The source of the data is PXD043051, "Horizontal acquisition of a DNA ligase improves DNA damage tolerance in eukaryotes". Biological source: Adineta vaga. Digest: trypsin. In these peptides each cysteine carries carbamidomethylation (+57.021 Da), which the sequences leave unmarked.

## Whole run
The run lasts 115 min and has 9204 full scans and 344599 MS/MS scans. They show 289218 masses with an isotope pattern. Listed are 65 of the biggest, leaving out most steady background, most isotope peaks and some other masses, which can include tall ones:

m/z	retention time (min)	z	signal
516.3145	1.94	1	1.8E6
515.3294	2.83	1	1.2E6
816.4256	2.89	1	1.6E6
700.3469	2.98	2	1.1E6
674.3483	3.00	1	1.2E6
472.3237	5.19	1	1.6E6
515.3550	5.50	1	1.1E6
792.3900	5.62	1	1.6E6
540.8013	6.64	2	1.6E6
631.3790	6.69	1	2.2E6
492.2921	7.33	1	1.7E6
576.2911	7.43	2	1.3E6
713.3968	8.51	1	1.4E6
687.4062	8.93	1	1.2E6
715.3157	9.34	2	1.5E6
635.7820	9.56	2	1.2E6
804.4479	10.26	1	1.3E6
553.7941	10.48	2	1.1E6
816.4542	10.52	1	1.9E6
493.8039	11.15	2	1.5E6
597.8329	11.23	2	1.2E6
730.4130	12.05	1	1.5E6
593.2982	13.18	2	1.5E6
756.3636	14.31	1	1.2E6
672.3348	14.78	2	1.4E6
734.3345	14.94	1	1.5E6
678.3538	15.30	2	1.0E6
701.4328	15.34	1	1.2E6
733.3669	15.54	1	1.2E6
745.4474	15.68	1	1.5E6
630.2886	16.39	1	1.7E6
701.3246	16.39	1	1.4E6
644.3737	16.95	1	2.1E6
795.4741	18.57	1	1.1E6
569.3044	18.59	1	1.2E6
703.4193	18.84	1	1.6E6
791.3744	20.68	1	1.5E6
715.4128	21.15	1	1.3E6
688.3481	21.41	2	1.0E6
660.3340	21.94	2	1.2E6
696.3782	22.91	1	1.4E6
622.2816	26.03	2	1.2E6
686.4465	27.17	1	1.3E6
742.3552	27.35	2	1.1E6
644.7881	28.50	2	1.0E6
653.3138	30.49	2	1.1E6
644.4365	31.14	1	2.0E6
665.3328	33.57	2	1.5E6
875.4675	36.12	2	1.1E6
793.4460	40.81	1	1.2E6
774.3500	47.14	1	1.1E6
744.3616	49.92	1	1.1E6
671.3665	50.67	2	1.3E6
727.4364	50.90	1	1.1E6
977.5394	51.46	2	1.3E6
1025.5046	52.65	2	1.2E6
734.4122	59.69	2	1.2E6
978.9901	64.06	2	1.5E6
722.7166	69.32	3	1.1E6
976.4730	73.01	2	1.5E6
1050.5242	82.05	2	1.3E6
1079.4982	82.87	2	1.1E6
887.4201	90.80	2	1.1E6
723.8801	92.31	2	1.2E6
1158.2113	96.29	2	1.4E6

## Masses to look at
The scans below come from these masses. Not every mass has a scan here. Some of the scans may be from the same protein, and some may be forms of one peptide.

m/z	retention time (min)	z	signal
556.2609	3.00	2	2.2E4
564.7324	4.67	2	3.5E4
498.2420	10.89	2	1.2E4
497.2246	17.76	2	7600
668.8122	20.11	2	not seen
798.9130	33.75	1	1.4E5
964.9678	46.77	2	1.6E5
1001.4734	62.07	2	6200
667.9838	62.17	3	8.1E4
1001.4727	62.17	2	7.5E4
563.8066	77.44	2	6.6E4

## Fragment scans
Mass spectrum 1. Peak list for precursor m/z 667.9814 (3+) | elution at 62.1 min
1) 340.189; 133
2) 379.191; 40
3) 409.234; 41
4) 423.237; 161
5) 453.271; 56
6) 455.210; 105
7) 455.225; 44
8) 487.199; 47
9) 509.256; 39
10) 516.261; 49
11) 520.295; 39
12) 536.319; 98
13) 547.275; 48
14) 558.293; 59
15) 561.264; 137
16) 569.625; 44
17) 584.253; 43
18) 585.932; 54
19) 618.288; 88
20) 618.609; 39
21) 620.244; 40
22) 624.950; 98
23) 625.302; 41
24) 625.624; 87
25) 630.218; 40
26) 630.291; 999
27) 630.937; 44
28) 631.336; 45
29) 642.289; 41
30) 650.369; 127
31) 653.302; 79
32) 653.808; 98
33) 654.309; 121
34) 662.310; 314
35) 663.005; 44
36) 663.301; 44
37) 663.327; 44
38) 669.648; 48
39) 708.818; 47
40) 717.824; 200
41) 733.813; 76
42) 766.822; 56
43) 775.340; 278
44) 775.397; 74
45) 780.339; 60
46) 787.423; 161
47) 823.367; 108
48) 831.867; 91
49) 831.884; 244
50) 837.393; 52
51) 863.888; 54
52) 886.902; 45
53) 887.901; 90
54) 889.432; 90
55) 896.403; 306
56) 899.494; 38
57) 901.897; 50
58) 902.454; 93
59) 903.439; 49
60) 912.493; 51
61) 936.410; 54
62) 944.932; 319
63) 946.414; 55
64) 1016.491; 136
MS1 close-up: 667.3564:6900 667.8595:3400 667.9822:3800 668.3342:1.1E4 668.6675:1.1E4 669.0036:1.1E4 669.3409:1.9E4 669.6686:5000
Fragment ions:
- 423.237: y3 +FTR
- 536.319: y4 +I
- 650.369: y5 +N
- 787.423: y6 +H
- 902.454: y7 +D
- 1016.491: y8 +N
- 653.302: y11++ +ASM
- 717.824: y12++ +E
- 775.340: y13++ +D
- 831.884: y14++ +L
- 896.403: y15++ +E
- 944.932: y16++ +P
- 630.291: y16+++
- 340.189: b3 +LPE
- 453.271: b4 +L
- 733.813: b13++
- 863.888: b15++ +IF
- 708.818: y12-H2O++
- 766.822: y13-NH3++
- 823.367: y14-NH3++
- 887.901: y15-NH3++
- 936.410: y16-NH3++
- 837.393: b8-H2O
- 662.310: prec-NH3+++
- 584.253: PELDE internal
- 653.808: y11++ isotope
- 654.309: y11++ 2nd isotope
Peptide call: LPELDEASMNDHNIFTR 99%
From: RNA helicase (EDS130_LOCUS10683, A0A813Q3J5, Adineta ricciae)

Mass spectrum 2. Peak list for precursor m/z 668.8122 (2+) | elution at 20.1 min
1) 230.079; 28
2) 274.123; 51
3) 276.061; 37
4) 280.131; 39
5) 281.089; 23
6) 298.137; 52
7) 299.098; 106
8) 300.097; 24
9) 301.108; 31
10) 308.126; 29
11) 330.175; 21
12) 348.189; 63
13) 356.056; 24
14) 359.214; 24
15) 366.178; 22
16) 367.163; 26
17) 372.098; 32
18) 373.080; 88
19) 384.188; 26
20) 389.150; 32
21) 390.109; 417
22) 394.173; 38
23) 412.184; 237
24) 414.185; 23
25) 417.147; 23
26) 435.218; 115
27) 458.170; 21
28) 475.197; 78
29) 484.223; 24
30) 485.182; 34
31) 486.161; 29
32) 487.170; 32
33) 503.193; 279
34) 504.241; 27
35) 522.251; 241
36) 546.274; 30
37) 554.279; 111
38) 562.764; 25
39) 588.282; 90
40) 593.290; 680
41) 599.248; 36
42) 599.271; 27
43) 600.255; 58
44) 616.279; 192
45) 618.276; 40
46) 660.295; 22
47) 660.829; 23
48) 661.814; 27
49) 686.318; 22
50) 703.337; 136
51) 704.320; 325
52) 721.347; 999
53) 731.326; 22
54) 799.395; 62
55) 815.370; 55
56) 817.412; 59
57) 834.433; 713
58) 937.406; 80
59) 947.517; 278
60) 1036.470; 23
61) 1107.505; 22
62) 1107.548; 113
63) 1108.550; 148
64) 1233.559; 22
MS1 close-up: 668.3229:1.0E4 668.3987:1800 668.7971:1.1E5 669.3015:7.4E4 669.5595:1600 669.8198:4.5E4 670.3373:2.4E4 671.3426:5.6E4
Fragment ions:
- 348.189: y4
- 435.218: y5 +S
- 522.251: y6 +S
- 593.290: y7 +A
- 721.347: y8 +Q
- 834.433: y9 +I
- 947.517: y10 +L
- 1107.548: y11 +C
- 554.279: y11++
- 230.079: b2 +ND
- 390.109: b3 +C
- 503.193: b4 +L
- 616.279: b5 +I
- 815.370: b7 +QA
- 330.175: y4-H2O
- 504.241: y6-H2O
- 703.337: y8-H2O
- 704.320: y8-NH3
- 817.412: y9-NH3
- 372.098: b3-H2O
- 373.080: b3-NH3
- 485.182: b4-H2O
- 486.161: b4-NH3
- 599.248: b5-NH3
- 475.197: a4
- 588.282: a5
- 660.295: prec-NH3++
- 274.123: CL internal
- 389.150: DCL internal
- 1108.550: y11 isotope
Peptide call: NDCLIQASSGSGK 99%
From: a variant or close relative of RNA helicase (EDS130_LOCUS10683, A0A813Q3J5, Adineta ricciae)

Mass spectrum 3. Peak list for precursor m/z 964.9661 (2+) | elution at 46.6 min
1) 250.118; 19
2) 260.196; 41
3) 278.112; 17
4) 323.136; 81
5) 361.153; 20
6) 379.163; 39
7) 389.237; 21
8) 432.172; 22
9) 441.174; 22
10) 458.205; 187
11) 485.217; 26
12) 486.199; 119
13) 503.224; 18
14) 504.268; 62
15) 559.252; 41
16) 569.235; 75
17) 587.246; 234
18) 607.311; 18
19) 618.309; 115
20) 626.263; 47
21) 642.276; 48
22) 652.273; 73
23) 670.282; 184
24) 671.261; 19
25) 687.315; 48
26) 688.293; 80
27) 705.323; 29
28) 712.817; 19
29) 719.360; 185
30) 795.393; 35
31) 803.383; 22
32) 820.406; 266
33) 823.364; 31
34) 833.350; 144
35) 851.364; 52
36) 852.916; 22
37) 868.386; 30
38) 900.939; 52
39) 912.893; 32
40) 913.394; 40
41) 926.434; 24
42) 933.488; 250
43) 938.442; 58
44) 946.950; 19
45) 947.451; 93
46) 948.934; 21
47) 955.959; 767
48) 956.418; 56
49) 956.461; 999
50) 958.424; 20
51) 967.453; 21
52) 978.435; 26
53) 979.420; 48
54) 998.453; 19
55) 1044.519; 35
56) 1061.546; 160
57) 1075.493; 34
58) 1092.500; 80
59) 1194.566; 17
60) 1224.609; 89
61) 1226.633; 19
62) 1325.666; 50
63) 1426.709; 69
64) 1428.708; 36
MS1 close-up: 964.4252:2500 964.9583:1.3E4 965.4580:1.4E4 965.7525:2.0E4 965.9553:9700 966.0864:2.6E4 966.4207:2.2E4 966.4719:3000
Fragment ions: none made
Peptide call: no confident match

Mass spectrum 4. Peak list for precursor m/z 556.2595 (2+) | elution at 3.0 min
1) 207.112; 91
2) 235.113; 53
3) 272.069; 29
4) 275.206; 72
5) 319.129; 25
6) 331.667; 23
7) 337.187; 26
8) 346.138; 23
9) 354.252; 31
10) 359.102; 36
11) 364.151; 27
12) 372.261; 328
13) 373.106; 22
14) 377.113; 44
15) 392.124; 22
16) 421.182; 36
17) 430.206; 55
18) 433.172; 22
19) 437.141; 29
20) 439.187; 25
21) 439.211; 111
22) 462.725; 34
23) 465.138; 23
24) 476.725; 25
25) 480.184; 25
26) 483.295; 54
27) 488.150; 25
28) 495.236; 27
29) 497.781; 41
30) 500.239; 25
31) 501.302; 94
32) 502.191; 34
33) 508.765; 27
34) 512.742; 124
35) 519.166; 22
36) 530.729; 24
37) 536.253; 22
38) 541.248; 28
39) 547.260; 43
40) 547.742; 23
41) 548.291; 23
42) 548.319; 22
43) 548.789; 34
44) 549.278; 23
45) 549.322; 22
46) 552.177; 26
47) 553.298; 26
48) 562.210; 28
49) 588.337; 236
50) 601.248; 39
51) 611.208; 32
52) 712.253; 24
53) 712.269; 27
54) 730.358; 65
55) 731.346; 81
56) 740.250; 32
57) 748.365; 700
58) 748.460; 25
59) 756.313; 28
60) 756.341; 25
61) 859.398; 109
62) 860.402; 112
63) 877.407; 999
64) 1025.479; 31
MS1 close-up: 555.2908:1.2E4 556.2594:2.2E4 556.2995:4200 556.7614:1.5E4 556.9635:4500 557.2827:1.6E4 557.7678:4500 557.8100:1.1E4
Fragment ions:
- 275.206: y2 +KK
- 372.261: y3 +P
- 501.302: y4 +E
- 588.337: y5 +S
- 748.365: y6 +C
- 877.407: y7 +E
- 439.211: y7++
- 512.742: y8++ +F
- 364.151: b3 +SFE
- 611.208: b5 +CS
- 740.250: b6 +E
- 354.252: y3-H2O
- 483.295: y4-H2O
- 730.358: y6-H2O
- 731.346: y6-NH3
- 859.398: y7-H2O
- 430.206: y7-H2O++
- 346.138: b3-H2O
- 207.112: a2
- 547.260: prec-H2O++
- 547.742: prec-NH3++
- 359.102: ECS-H2O internal
- 377.113: ECS internal
- 860.402: y7-H2O isotope
Peptide call: SFECSEPKK 99%
From: RNA helicase (EDS130_LOCUS10683, A0A813Q3J5, Adineta ricciae)

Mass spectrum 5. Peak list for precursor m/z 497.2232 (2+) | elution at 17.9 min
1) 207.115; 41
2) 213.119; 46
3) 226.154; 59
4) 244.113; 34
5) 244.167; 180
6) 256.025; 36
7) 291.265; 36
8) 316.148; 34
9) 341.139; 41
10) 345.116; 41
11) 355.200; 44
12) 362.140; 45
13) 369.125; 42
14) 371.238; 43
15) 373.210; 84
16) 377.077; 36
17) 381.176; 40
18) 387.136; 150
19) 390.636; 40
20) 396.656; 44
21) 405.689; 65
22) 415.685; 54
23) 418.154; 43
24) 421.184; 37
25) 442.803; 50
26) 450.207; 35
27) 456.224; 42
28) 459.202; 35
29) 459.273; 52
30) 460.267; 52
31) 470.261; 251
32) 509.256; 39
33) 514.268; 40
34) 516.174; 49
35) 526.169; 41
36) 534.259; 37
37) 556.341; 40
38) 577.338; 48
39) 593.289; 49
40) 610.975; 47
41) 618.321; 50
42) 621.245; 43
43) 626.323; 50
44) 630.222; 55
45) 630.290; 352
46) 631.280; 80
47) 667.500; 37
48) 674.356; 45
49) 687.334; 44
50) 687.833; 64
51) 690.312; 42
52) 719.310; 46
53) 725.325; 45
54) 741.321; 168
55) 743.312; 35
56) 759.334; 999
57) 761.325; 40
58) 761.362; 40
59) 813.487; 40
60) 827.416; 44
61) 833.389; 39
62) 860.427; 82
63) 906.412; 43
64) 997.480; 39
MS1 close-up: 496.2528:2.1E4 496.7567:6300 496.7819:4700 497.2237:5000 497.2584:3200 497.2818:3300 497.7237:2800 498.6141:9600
Fragment ions:
- 244.167: y2 +PK
- 373.210: y3 +E
- 470.261: y4 +P
- 630.290: y5 +C
- 759.334: y6 +E
- 906.412: y7 +F
- 621.245: b5
- 226.154: y2-H2O
- 355.200: y3-H2O
- 741.321: y6-H2O
- 207.115: a2
- 369.125: ECP-H2O internal
- 387.136: ECP internal
- 516.174: ECPE internal
Peptide call: SFECPEPK 99%
From: RNA helicase (EDS130_LOCUS10683, A0A813Q3J5, Adineta ricciae)

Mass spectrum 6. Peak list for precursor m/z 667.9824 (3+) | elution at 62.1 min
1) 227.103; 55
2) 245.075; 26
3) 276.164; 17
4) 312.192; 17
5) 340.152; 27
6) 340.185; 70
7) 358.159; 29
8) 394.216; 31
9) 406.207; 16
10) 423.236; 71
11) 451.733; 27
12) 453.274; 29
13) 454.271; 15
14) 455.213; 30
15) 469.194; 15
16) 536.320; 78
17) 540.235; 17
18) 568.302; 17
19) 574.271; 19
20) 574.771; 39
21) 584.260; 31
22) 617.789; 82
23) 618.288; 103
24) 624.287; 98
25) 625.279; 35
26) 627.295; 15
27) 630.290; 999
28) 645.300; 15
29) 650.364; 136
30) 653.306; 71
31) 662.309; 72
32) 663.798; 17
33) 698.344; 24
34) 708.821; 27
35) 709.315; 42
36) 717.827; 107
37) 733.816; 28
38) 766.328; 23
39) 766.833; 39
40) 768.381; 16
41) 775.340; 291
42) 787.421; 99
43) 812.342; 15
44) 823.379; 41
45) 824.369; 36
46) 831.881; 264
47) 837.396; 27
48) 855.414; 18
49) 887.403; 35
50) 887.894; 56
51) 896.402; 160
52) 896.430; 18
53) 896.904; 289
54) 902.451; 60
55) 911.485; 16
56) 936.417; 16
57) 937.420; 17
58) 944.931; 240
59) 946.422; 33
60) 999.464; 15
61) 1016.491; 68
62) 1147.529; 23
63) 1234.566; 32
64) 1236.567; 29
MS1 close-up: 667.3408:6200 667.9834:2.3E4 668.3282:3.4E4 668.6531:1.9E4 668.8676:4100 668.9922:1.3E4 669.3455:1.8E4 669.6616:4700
Same precursor as scan 1 and at about the same time. The peaks in common include scan 1's y8, y11++, y12++, y13++, y14++, y15++, y16++ and y16+++.
Fragment ions:
- 276.164: y2 +TR
- 423.236: y3 +F
- 536.320: y4 +I
- 650.364: y5 +N
- 787.421: y6 +H
- 394.216: y6++
- 902.451: y7 +D
- 451.733: y7++
- 1016.491: y8 +N
- 1147.529: y9 +M
- 574.271: y9++
- 1234.566: y10 +S
- 617.789: y10++
- 653.306: y11++ +A
- 717.827: y12++ +E
- 775.340: y13++ +D
- 831.881: y14++ +L
- 896.402: y15++ +E
- 944.931: y16++ +P
- 630.290: y16+++
- 340.185: b3 +LPE
- 453.274: b4 +L
- 568.302: b5 +D
- 768.381: b7 +EA
- 855.414: b8 +S
- 733.816: b13++
- 406.207: y3-NH3
- 999.464: y8-NH3
- 708.821: y12-H2O++
- 709.315: y12-NH3++
- 766.328: y13-H2O++
- 766.833: y13-NH3++
- 823.379: y14-NH3++
- 887.403: y15-H2O++
- 887.894: y15-NH3++
- 936.417: y16-NH3++
- 837.396: b8-H2O
- 312.192: a3
- 662.309: prec-NH3+++
- 227.103: PE internal
- 245.075: DE internal
- 340.152: ELD-H2O internal
- 358.159: ELD internal
- 455.213: PELD internal
- 584.260: PELDE internal
- 618.288: y10++ isotope
- 896.904: y15++ isotope
Peptide call: LPELDEASMNDHNIFTR 99%
From: RNA helicase (EDS130_LOCUS10683, A0A813Q3J5, Adineta ricciae)

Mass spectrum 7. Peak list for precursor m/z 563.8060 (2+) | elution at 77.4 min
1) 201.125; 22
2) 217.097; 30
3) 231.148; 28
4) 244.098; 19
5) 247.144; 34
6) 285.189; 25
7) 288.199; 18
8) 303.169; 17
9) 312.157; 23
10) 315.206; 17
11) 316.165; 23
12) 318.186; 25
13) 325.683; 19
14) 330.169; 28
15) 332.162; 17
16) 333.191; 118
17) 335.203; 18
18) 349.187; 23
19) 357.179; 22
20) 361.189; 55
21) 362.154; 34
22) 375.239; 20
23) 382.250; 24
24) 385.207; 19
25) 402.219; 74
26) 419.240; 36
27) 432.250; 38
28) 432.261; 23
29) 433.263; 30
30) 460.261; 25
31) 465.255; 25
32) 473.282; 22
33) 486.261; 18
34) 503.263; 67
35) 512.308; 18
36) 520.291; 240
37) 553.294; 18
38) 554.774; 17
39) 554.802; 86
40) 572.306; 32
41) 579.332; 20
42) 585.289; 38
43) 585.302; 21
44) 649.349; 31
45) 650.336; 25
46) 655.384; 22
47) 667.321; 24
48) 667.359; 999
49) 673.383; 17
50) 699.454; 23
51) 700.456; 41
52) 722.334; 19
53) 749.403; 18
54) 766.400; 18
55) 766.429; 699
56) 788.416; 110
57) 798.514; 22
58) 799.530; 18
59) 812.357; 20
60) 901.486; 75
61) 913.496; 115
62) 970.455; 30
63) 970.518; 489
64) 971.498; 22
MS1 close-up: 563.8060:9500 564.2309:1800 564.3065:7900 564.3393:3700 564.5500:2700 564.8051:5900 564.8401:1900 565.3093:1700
Fragment ions:
- 288.199: y2 +LR
- 419.240: y3 +M
- 520.291: y4 +T
- 667.359: y5 +F
- 766.429: y6 +V
- 913.496: y7 +F
- 970.518: y8 +G
- 361.189: b4
- 460.261: b5 +V
- 402.219: y3-NH3
- 503.263: y4-NH3
- 649.349: y5-H2O
- 650.336: y5-NH3
- 749.403: y6-NH3
- 333.191: a4
- 432.261: a5
- 554.802: prec-H2O++
- 247.144: FV internal
Peptide call: GVGFVFTMLR 99%
From: RNA helicase (EDS130_LOCUS10683, A0A813Q3J5, Adineta ricciae)

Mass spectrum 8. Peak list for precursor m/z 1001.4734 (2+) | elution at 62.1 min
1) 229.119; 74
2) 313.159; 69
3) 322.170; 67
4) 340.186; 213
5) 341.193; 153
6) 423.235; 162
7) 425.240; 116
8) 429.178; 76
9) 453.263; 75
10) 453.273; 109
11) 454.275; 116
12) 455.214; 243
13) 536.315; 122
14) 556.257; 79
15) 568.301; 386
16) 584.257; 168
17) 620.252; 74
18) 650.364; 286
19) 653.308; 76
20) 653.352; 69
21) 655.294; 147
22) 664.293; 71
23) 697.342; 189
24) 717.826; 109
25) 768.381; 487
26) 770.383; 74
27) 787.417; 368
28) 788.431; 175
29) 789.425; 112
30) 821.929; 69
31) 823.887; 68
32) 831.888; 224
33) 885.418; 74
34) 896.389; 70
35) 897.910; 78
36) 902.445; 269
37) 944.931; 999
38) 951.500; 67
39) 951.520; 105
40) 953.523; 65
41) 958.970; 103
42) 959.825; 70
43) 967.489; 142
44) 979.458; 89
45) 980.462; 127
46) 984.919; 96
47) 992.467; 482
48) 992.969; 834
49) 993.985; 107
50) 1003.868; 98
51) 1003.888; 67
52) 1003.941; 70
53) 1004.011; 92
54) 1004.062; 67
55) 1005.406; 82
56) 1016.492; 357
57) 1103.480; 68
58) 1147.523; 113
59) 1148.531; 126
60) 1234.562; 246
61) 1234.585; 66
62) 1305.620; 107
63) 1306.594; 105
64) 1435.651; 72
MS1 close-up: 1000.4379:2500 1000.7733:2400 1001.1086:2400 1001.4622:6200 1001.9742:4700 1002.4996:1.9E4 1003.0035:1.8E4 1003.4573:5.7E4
Same neutral mass as scan 6, in a different charge state and at about the same time. Recurring here: that scan's y8, y9, y10, y11++, y12++, y14++, y15++ and y16++.
Fragment ions:
- 423.235: y3 +FTR
- 536.315: y4 +I
- 650.364: y5 +N
- 787.417: y6 +H
- 902.445: y7 +D
- 1016.492: y8 +N
- 1147.523: y9 +M
- 1234.562: y10 +S
- 1305.620: y11 +A
- 653.308: y11++
- 717.826: y12++ +E
- 831.888: y14++ +LD
- 896.389: y15++ +E
- 944.931: y16++ +P
- 340.186: b3 +LPE
- 453.273: b4 +L
- 568.301: b5 +D
- 697.342: b6 +E
- 768.381: b7 +A
- 770.383: y6-NH3
- 885.418: y7-NH3
- 322.170: b3-H2O
- 992.467: prec-H2O++
- 992.969: prec-NH3++
- 229.119: LD internal
- 455.214: PELD internal
- 584.257: PELDE internal
- 655.294: PELDEA internal
- 1148.531: y9 isotope
Peptide call: LPELDEASMNDHNIFTR 99%
From: RNA helicase (EDS130_LOCUS10683, A0A813Q3J5, Adineta ricciae)

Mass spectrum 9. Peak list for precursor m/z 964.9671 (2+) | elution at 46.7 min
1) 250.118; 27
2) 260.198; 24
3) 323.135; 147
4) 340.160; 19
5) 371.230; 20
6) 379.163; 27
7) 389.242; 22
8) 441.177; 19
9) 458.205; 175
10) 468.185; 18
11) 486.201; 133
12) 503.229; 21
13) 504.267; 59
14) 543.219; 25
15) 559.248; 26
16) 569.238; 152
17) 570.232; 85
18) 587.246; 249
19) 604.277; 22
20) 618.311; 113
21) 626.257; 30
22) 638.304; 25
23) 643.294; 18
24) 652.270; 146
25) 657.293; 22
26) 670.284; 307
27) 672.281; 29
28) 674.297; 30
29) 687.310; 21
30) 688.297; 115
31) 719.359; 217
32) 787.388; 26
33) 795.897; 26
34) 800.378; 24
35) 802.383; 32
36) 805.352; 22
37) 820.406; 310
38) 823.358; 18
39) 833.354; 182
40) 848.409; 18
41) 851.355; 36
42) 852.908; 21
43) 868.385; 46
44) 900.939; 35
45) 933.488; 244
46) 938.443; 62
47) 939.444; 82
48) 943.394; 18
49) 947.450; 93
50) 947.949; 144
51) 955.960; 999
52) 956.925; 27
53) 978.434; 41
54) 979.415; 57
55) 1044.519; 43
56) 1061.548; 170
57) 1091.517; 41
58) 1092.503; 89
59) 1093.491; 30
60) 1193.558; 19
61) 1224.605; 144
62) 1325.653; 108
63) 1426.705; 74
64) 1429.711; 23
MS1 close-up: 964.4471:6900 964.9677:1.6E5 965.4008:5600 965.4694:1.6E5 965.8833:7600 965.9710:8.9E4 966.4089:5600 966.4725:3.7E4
Fragment ions: none made
Peptide call: no peptide assigned

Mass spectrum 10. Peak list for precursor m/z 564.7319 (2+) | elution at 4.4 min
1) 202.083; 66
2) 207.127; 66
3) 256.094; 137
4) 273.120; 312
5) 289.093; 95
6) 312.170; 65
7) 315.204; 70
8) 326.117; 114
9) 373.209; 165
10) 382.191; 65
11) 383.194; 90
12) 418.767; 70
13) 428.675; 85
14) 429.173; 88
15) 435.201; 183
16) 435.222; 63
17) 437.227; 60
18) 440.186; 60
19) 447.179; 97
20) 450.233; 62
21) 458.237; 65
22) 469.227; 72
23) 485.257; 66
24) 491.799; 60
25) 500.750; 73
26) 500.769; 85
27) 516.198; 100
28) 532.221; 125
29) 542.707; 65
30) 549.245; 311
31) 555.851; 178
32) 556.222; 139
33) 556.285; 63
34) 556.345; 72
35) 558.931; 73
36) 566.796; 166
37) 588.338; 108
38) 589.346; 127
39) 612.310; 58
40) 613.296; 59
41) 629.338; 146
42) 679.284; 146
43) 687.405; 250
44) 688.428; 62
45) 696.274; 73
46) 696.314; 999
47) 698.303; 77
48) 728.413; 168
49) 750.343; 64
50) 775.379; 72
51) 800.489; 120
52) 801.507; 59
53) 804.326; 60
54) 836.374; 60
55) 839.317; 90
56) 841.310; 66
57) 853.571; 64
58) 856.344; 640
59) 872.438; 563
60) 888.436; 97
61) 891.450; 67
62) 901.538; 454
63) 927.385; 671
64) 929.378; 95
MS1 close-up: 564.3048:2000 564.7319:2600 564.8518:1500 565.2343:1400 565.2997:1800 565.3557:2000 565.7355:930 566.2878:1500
Fragment ions:
- 435.201: y3 +CQK
- 549.245: y4 +N
- 696.314: y5 +F
- 856.344: y6 +C
- 428.675: y6++
- 927.385: y7 +A
- 202.083: b2 +SN
- 273.120: b3 +A
- 532.221: y4-NH3
- 679.284: y5-NH3
- 839.317: y6-NH3
- 256.094: b3-NH3
- 556.222: prec-NH3++
- 429.173: y6++ isotope
Peptide call: SNACFNCQK 99%
From: RNA helicase (EDS130_LOCUS10683, A0A813Q3J5, Adineta ricciae)

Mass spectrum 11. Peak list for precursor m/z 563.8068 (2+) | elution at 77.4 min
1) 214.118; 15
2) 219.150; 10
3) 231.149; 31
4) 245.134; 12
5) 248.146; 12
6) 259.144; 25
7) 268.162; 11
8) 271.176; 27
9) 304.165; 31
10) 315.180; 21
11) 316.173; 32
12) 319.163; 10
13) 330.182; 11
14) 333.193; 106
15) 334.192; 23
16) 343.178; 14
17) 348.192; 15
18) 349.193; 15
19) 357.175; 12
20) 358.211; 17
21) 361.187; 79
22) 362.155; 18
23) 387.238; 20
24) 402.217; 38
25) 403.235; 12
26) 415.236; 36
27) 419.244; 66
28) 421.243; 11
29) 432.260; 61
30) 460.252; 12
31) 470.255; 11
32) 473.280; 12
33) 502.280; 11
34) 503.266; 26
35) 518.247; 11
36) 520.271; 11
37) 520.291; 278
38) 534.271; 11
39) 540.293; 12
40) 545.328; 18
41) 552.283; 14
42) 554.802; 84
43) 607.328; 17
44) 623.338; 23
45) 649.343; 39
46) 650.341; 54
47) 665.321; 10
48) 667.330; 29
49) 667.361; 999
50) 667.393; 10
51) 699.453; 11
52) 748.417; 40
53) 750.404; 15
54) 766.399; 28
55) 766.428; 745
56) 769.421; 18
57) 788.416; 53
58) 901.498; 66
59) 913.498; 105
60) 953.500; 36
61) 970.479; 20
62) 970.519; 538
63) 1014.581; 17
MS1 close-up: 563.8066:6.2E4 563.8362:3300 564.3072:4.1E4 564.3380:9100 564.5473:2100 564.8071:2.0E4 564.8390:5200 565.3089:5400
Same precursor as scan 7 and at about the same time. Shared peaks include that scan's b4, b5, y3, y4, y5, y6, y7 and y8.
Fragment ions:
- 419.244: y3 +MLR
- 520.291: y4 +T
- 667.361: y5 +F
- 766.428: y6 +V
- 913.498: y7 +F
- 970.519: y8 +G
- 214.118: b3 +GVG
- 361.187: b4 +F
- 460.252: b5 +V
- 607.328: b6 +F
- 271.176: y2-NH3
- 402.217: y3-NH3
- 502.280: y4-H2O
- 503.266: y4-NH3
- 649.343: y5-H2O
- 748.417: y6-H2O
- 953.500: y8-NH3
- 343.178: b4-H2O
- 333.193: a4
- 432.260: a5
- 554.802: prec-H2O++
- 245.134: ML internal
- 304.165: VGF internal
- 330.182: VFT-H2O internal
- 348.192: VFT internal
- 403.235: VGFV internal
Peptide call: GVGFVFTMLR 99%
From: RNA helicase (EDS130_LOCUS10683, A0A813Q3J5, Adineta ricciae)

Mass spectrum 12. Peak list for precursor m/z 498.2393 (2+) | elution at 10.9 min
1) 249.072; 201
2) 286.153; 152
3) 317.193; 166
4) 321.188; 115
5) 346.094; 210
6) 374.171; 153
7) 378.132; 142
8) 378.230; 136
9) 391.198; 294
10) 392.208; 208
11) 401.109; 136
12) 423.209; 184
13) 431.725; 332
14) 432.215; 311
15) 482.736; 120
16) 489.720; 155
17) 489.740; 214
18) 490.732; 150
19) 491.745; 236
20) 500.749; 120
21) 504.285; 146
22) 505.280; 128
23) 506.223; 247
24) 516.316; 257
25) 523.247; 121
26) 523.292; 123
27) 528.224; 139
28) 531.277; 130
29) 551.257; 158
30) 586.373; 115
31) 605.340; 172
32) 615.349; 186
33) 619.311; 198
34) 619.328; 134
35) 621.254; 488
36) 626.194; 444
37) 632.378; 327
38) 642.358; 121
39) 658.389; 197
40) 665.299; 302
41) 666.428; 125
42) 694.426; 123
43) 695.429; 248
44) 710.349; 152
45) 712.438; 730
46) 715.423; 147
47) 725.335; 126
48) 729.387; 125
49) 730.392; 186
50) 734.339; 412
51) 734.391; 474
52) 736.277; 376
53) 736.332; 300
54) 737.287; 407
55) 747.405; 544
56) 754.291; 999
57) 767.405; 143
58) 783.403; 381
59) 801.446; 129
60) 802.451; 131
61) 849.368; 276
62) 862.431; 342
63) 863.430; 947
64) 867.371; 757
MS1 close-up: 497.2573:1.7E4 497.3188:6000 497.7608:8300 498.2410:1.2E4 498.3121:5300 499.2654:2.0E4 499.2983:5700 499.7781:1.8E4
Fragment ions:
- 249.072: y2 +DD
- 626.194: y5 +FDD
- 754.291: y6 +K
- 867.371: y7 +I
- 632.378: b5
- 747.405: b6 +D
- 862.431: b7 +D
- 736.277: y6-H2O
- 849.368: y7-H2O
- 615.349: b5-NH3
- 729.387: b6-H2O
- 423.209: b7-NH3++
- 489.720: prec-NH3++
- 378.132: FDD internal
- 391.198: KFD internal
- 504.285: IKFD internal
- 506.223: KFDD internal
Peptide call: KIKFDDDD 99%
From: RNA helicase (EDS130_LOCUS10683, A0A813Q3J5, Adineta ricciae)

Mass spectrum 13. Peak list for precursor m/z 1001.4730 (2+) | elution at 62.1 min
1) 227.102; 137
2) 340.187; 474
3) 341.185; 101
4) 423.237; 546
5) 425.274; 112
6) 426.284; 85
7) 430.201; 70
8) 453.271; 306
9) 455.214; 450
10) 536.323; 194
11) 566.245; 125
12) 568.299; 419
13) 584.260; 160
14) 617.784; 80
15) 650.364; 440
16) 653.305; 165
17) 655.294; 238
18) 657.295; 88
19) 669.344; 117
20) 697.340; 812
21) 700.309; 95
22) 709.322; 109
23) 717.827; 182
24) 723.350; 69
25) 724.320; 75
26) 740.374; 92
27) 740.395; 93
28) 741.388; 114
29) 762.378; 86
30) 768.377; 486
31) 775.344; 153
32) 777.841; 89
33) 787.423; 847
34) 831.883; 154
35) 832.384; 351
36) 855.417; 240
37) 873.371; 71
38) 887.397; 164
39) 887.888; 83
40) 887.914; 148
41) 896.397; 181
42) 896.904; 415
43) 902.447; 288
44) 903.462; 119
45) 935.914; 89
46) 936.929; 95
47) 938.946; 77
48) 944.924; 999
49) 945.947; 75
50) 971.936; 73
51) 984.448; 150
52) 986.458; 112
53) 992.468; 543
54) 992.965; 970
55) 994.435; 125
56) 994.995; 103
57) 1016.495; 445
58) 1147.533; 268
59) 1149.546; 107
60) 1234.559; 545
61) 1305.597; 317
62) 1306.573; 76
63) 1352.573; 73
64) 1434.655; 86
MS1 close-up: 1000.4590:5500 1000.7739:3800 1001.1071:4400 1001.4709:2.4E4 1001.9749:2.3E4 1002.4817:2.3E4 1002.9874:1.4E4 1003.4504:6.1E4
Same precursor as scan 8 and at about the same time. Shared peaks include scan 8's y9, y10, y11, y11++, y12++, y14++, y15++ and y16++.
Fragment ions:
- 423.237: y3 +FTR
- 536.323: y4 +I
- 650.364: y5 +N
- 787.423: y6 +H
- 902.447: y7 +D
- 1016.495: y8 +N
- 1147.533: y9 +M
- 1234.559: y10 +S
- 617.784: y10++
- 1305.597: y11 +A
- 653.305: y11++
- 1434.655: y12 +E
- 717.827: y12++
- 775.344: y13++ +D
- 831.883: y14++ +L
- 896.397: y15++ +E
- 944.924: y16++ +P
- 340.187: b3 +LPE
- 453.271: b4 +L
- 568.299: b5 +D
- 697.340: b6 +E
- 768.377: b7 +A
- 855.417: b8 +S
- 986.458: b9 +M
- 1352.573: b12 +NDH
- 709.322: y12-NH3++
- 887.397: y15-H2O++
- 887.888: y15-NH3++
- 935.914: y16-H2O++
- 425.274: a4
- 669.344: a6
- 992.468: prec-H2O++
- 992.965: prec-NH3++
- 227.102: PE internal
- 455.214: PELD internal
- 584.260: PELDE internal
- 655.294: PELDEA internal
Peptide call: LPELDEASMNDHNIFTR 99%
From: RNA helicase (EDS130_LOCUS10683, A0A813Q3J5, Adineta ricciae)

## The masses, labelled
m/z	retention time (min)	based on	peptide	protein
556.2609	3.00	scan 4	SFECSEPKK	RNA helicase (A0A813Q3J5)
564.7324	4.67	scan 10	SNACFNCQK	RNA helicase (A0A813Q3J5)
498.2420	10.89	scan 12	KIKFDDDD	RNA helicase (A0A813Q3J5)
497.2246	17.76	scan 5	SFECPEPK	RNA helicase (A0A813Q3J5)
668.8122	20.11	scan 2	NDCLIQASSGSGK	a variant or close relative of RNA helicase (A0A813Q3J5)
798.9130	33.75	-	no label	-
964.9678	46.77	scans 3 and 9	no label	-
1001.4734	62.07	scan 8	LPELDEASMNDHNIFTR	RNA helicase (A0A813Q3J5)
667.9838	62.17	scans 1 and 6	LPELDEASMNDHNIFTR	RNA helicase (A0A813Q3J5)
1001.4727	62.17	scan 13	LPELDEASMNDHNIFTR	RNA helicase (A0A813Q3J5)
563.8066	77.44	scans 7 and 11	GVGFVFTMLR	RNA helicase (A0A813Q3J5)

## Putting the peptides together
- Scans 1, 2, 4, 5, 6, 7, 8, 10, 11, 12 and 13: 7 peptides of RNA helicase (EDS130_LOCUS10683, A0A813Q3J5, Adineta ricciae) or of its close relatives.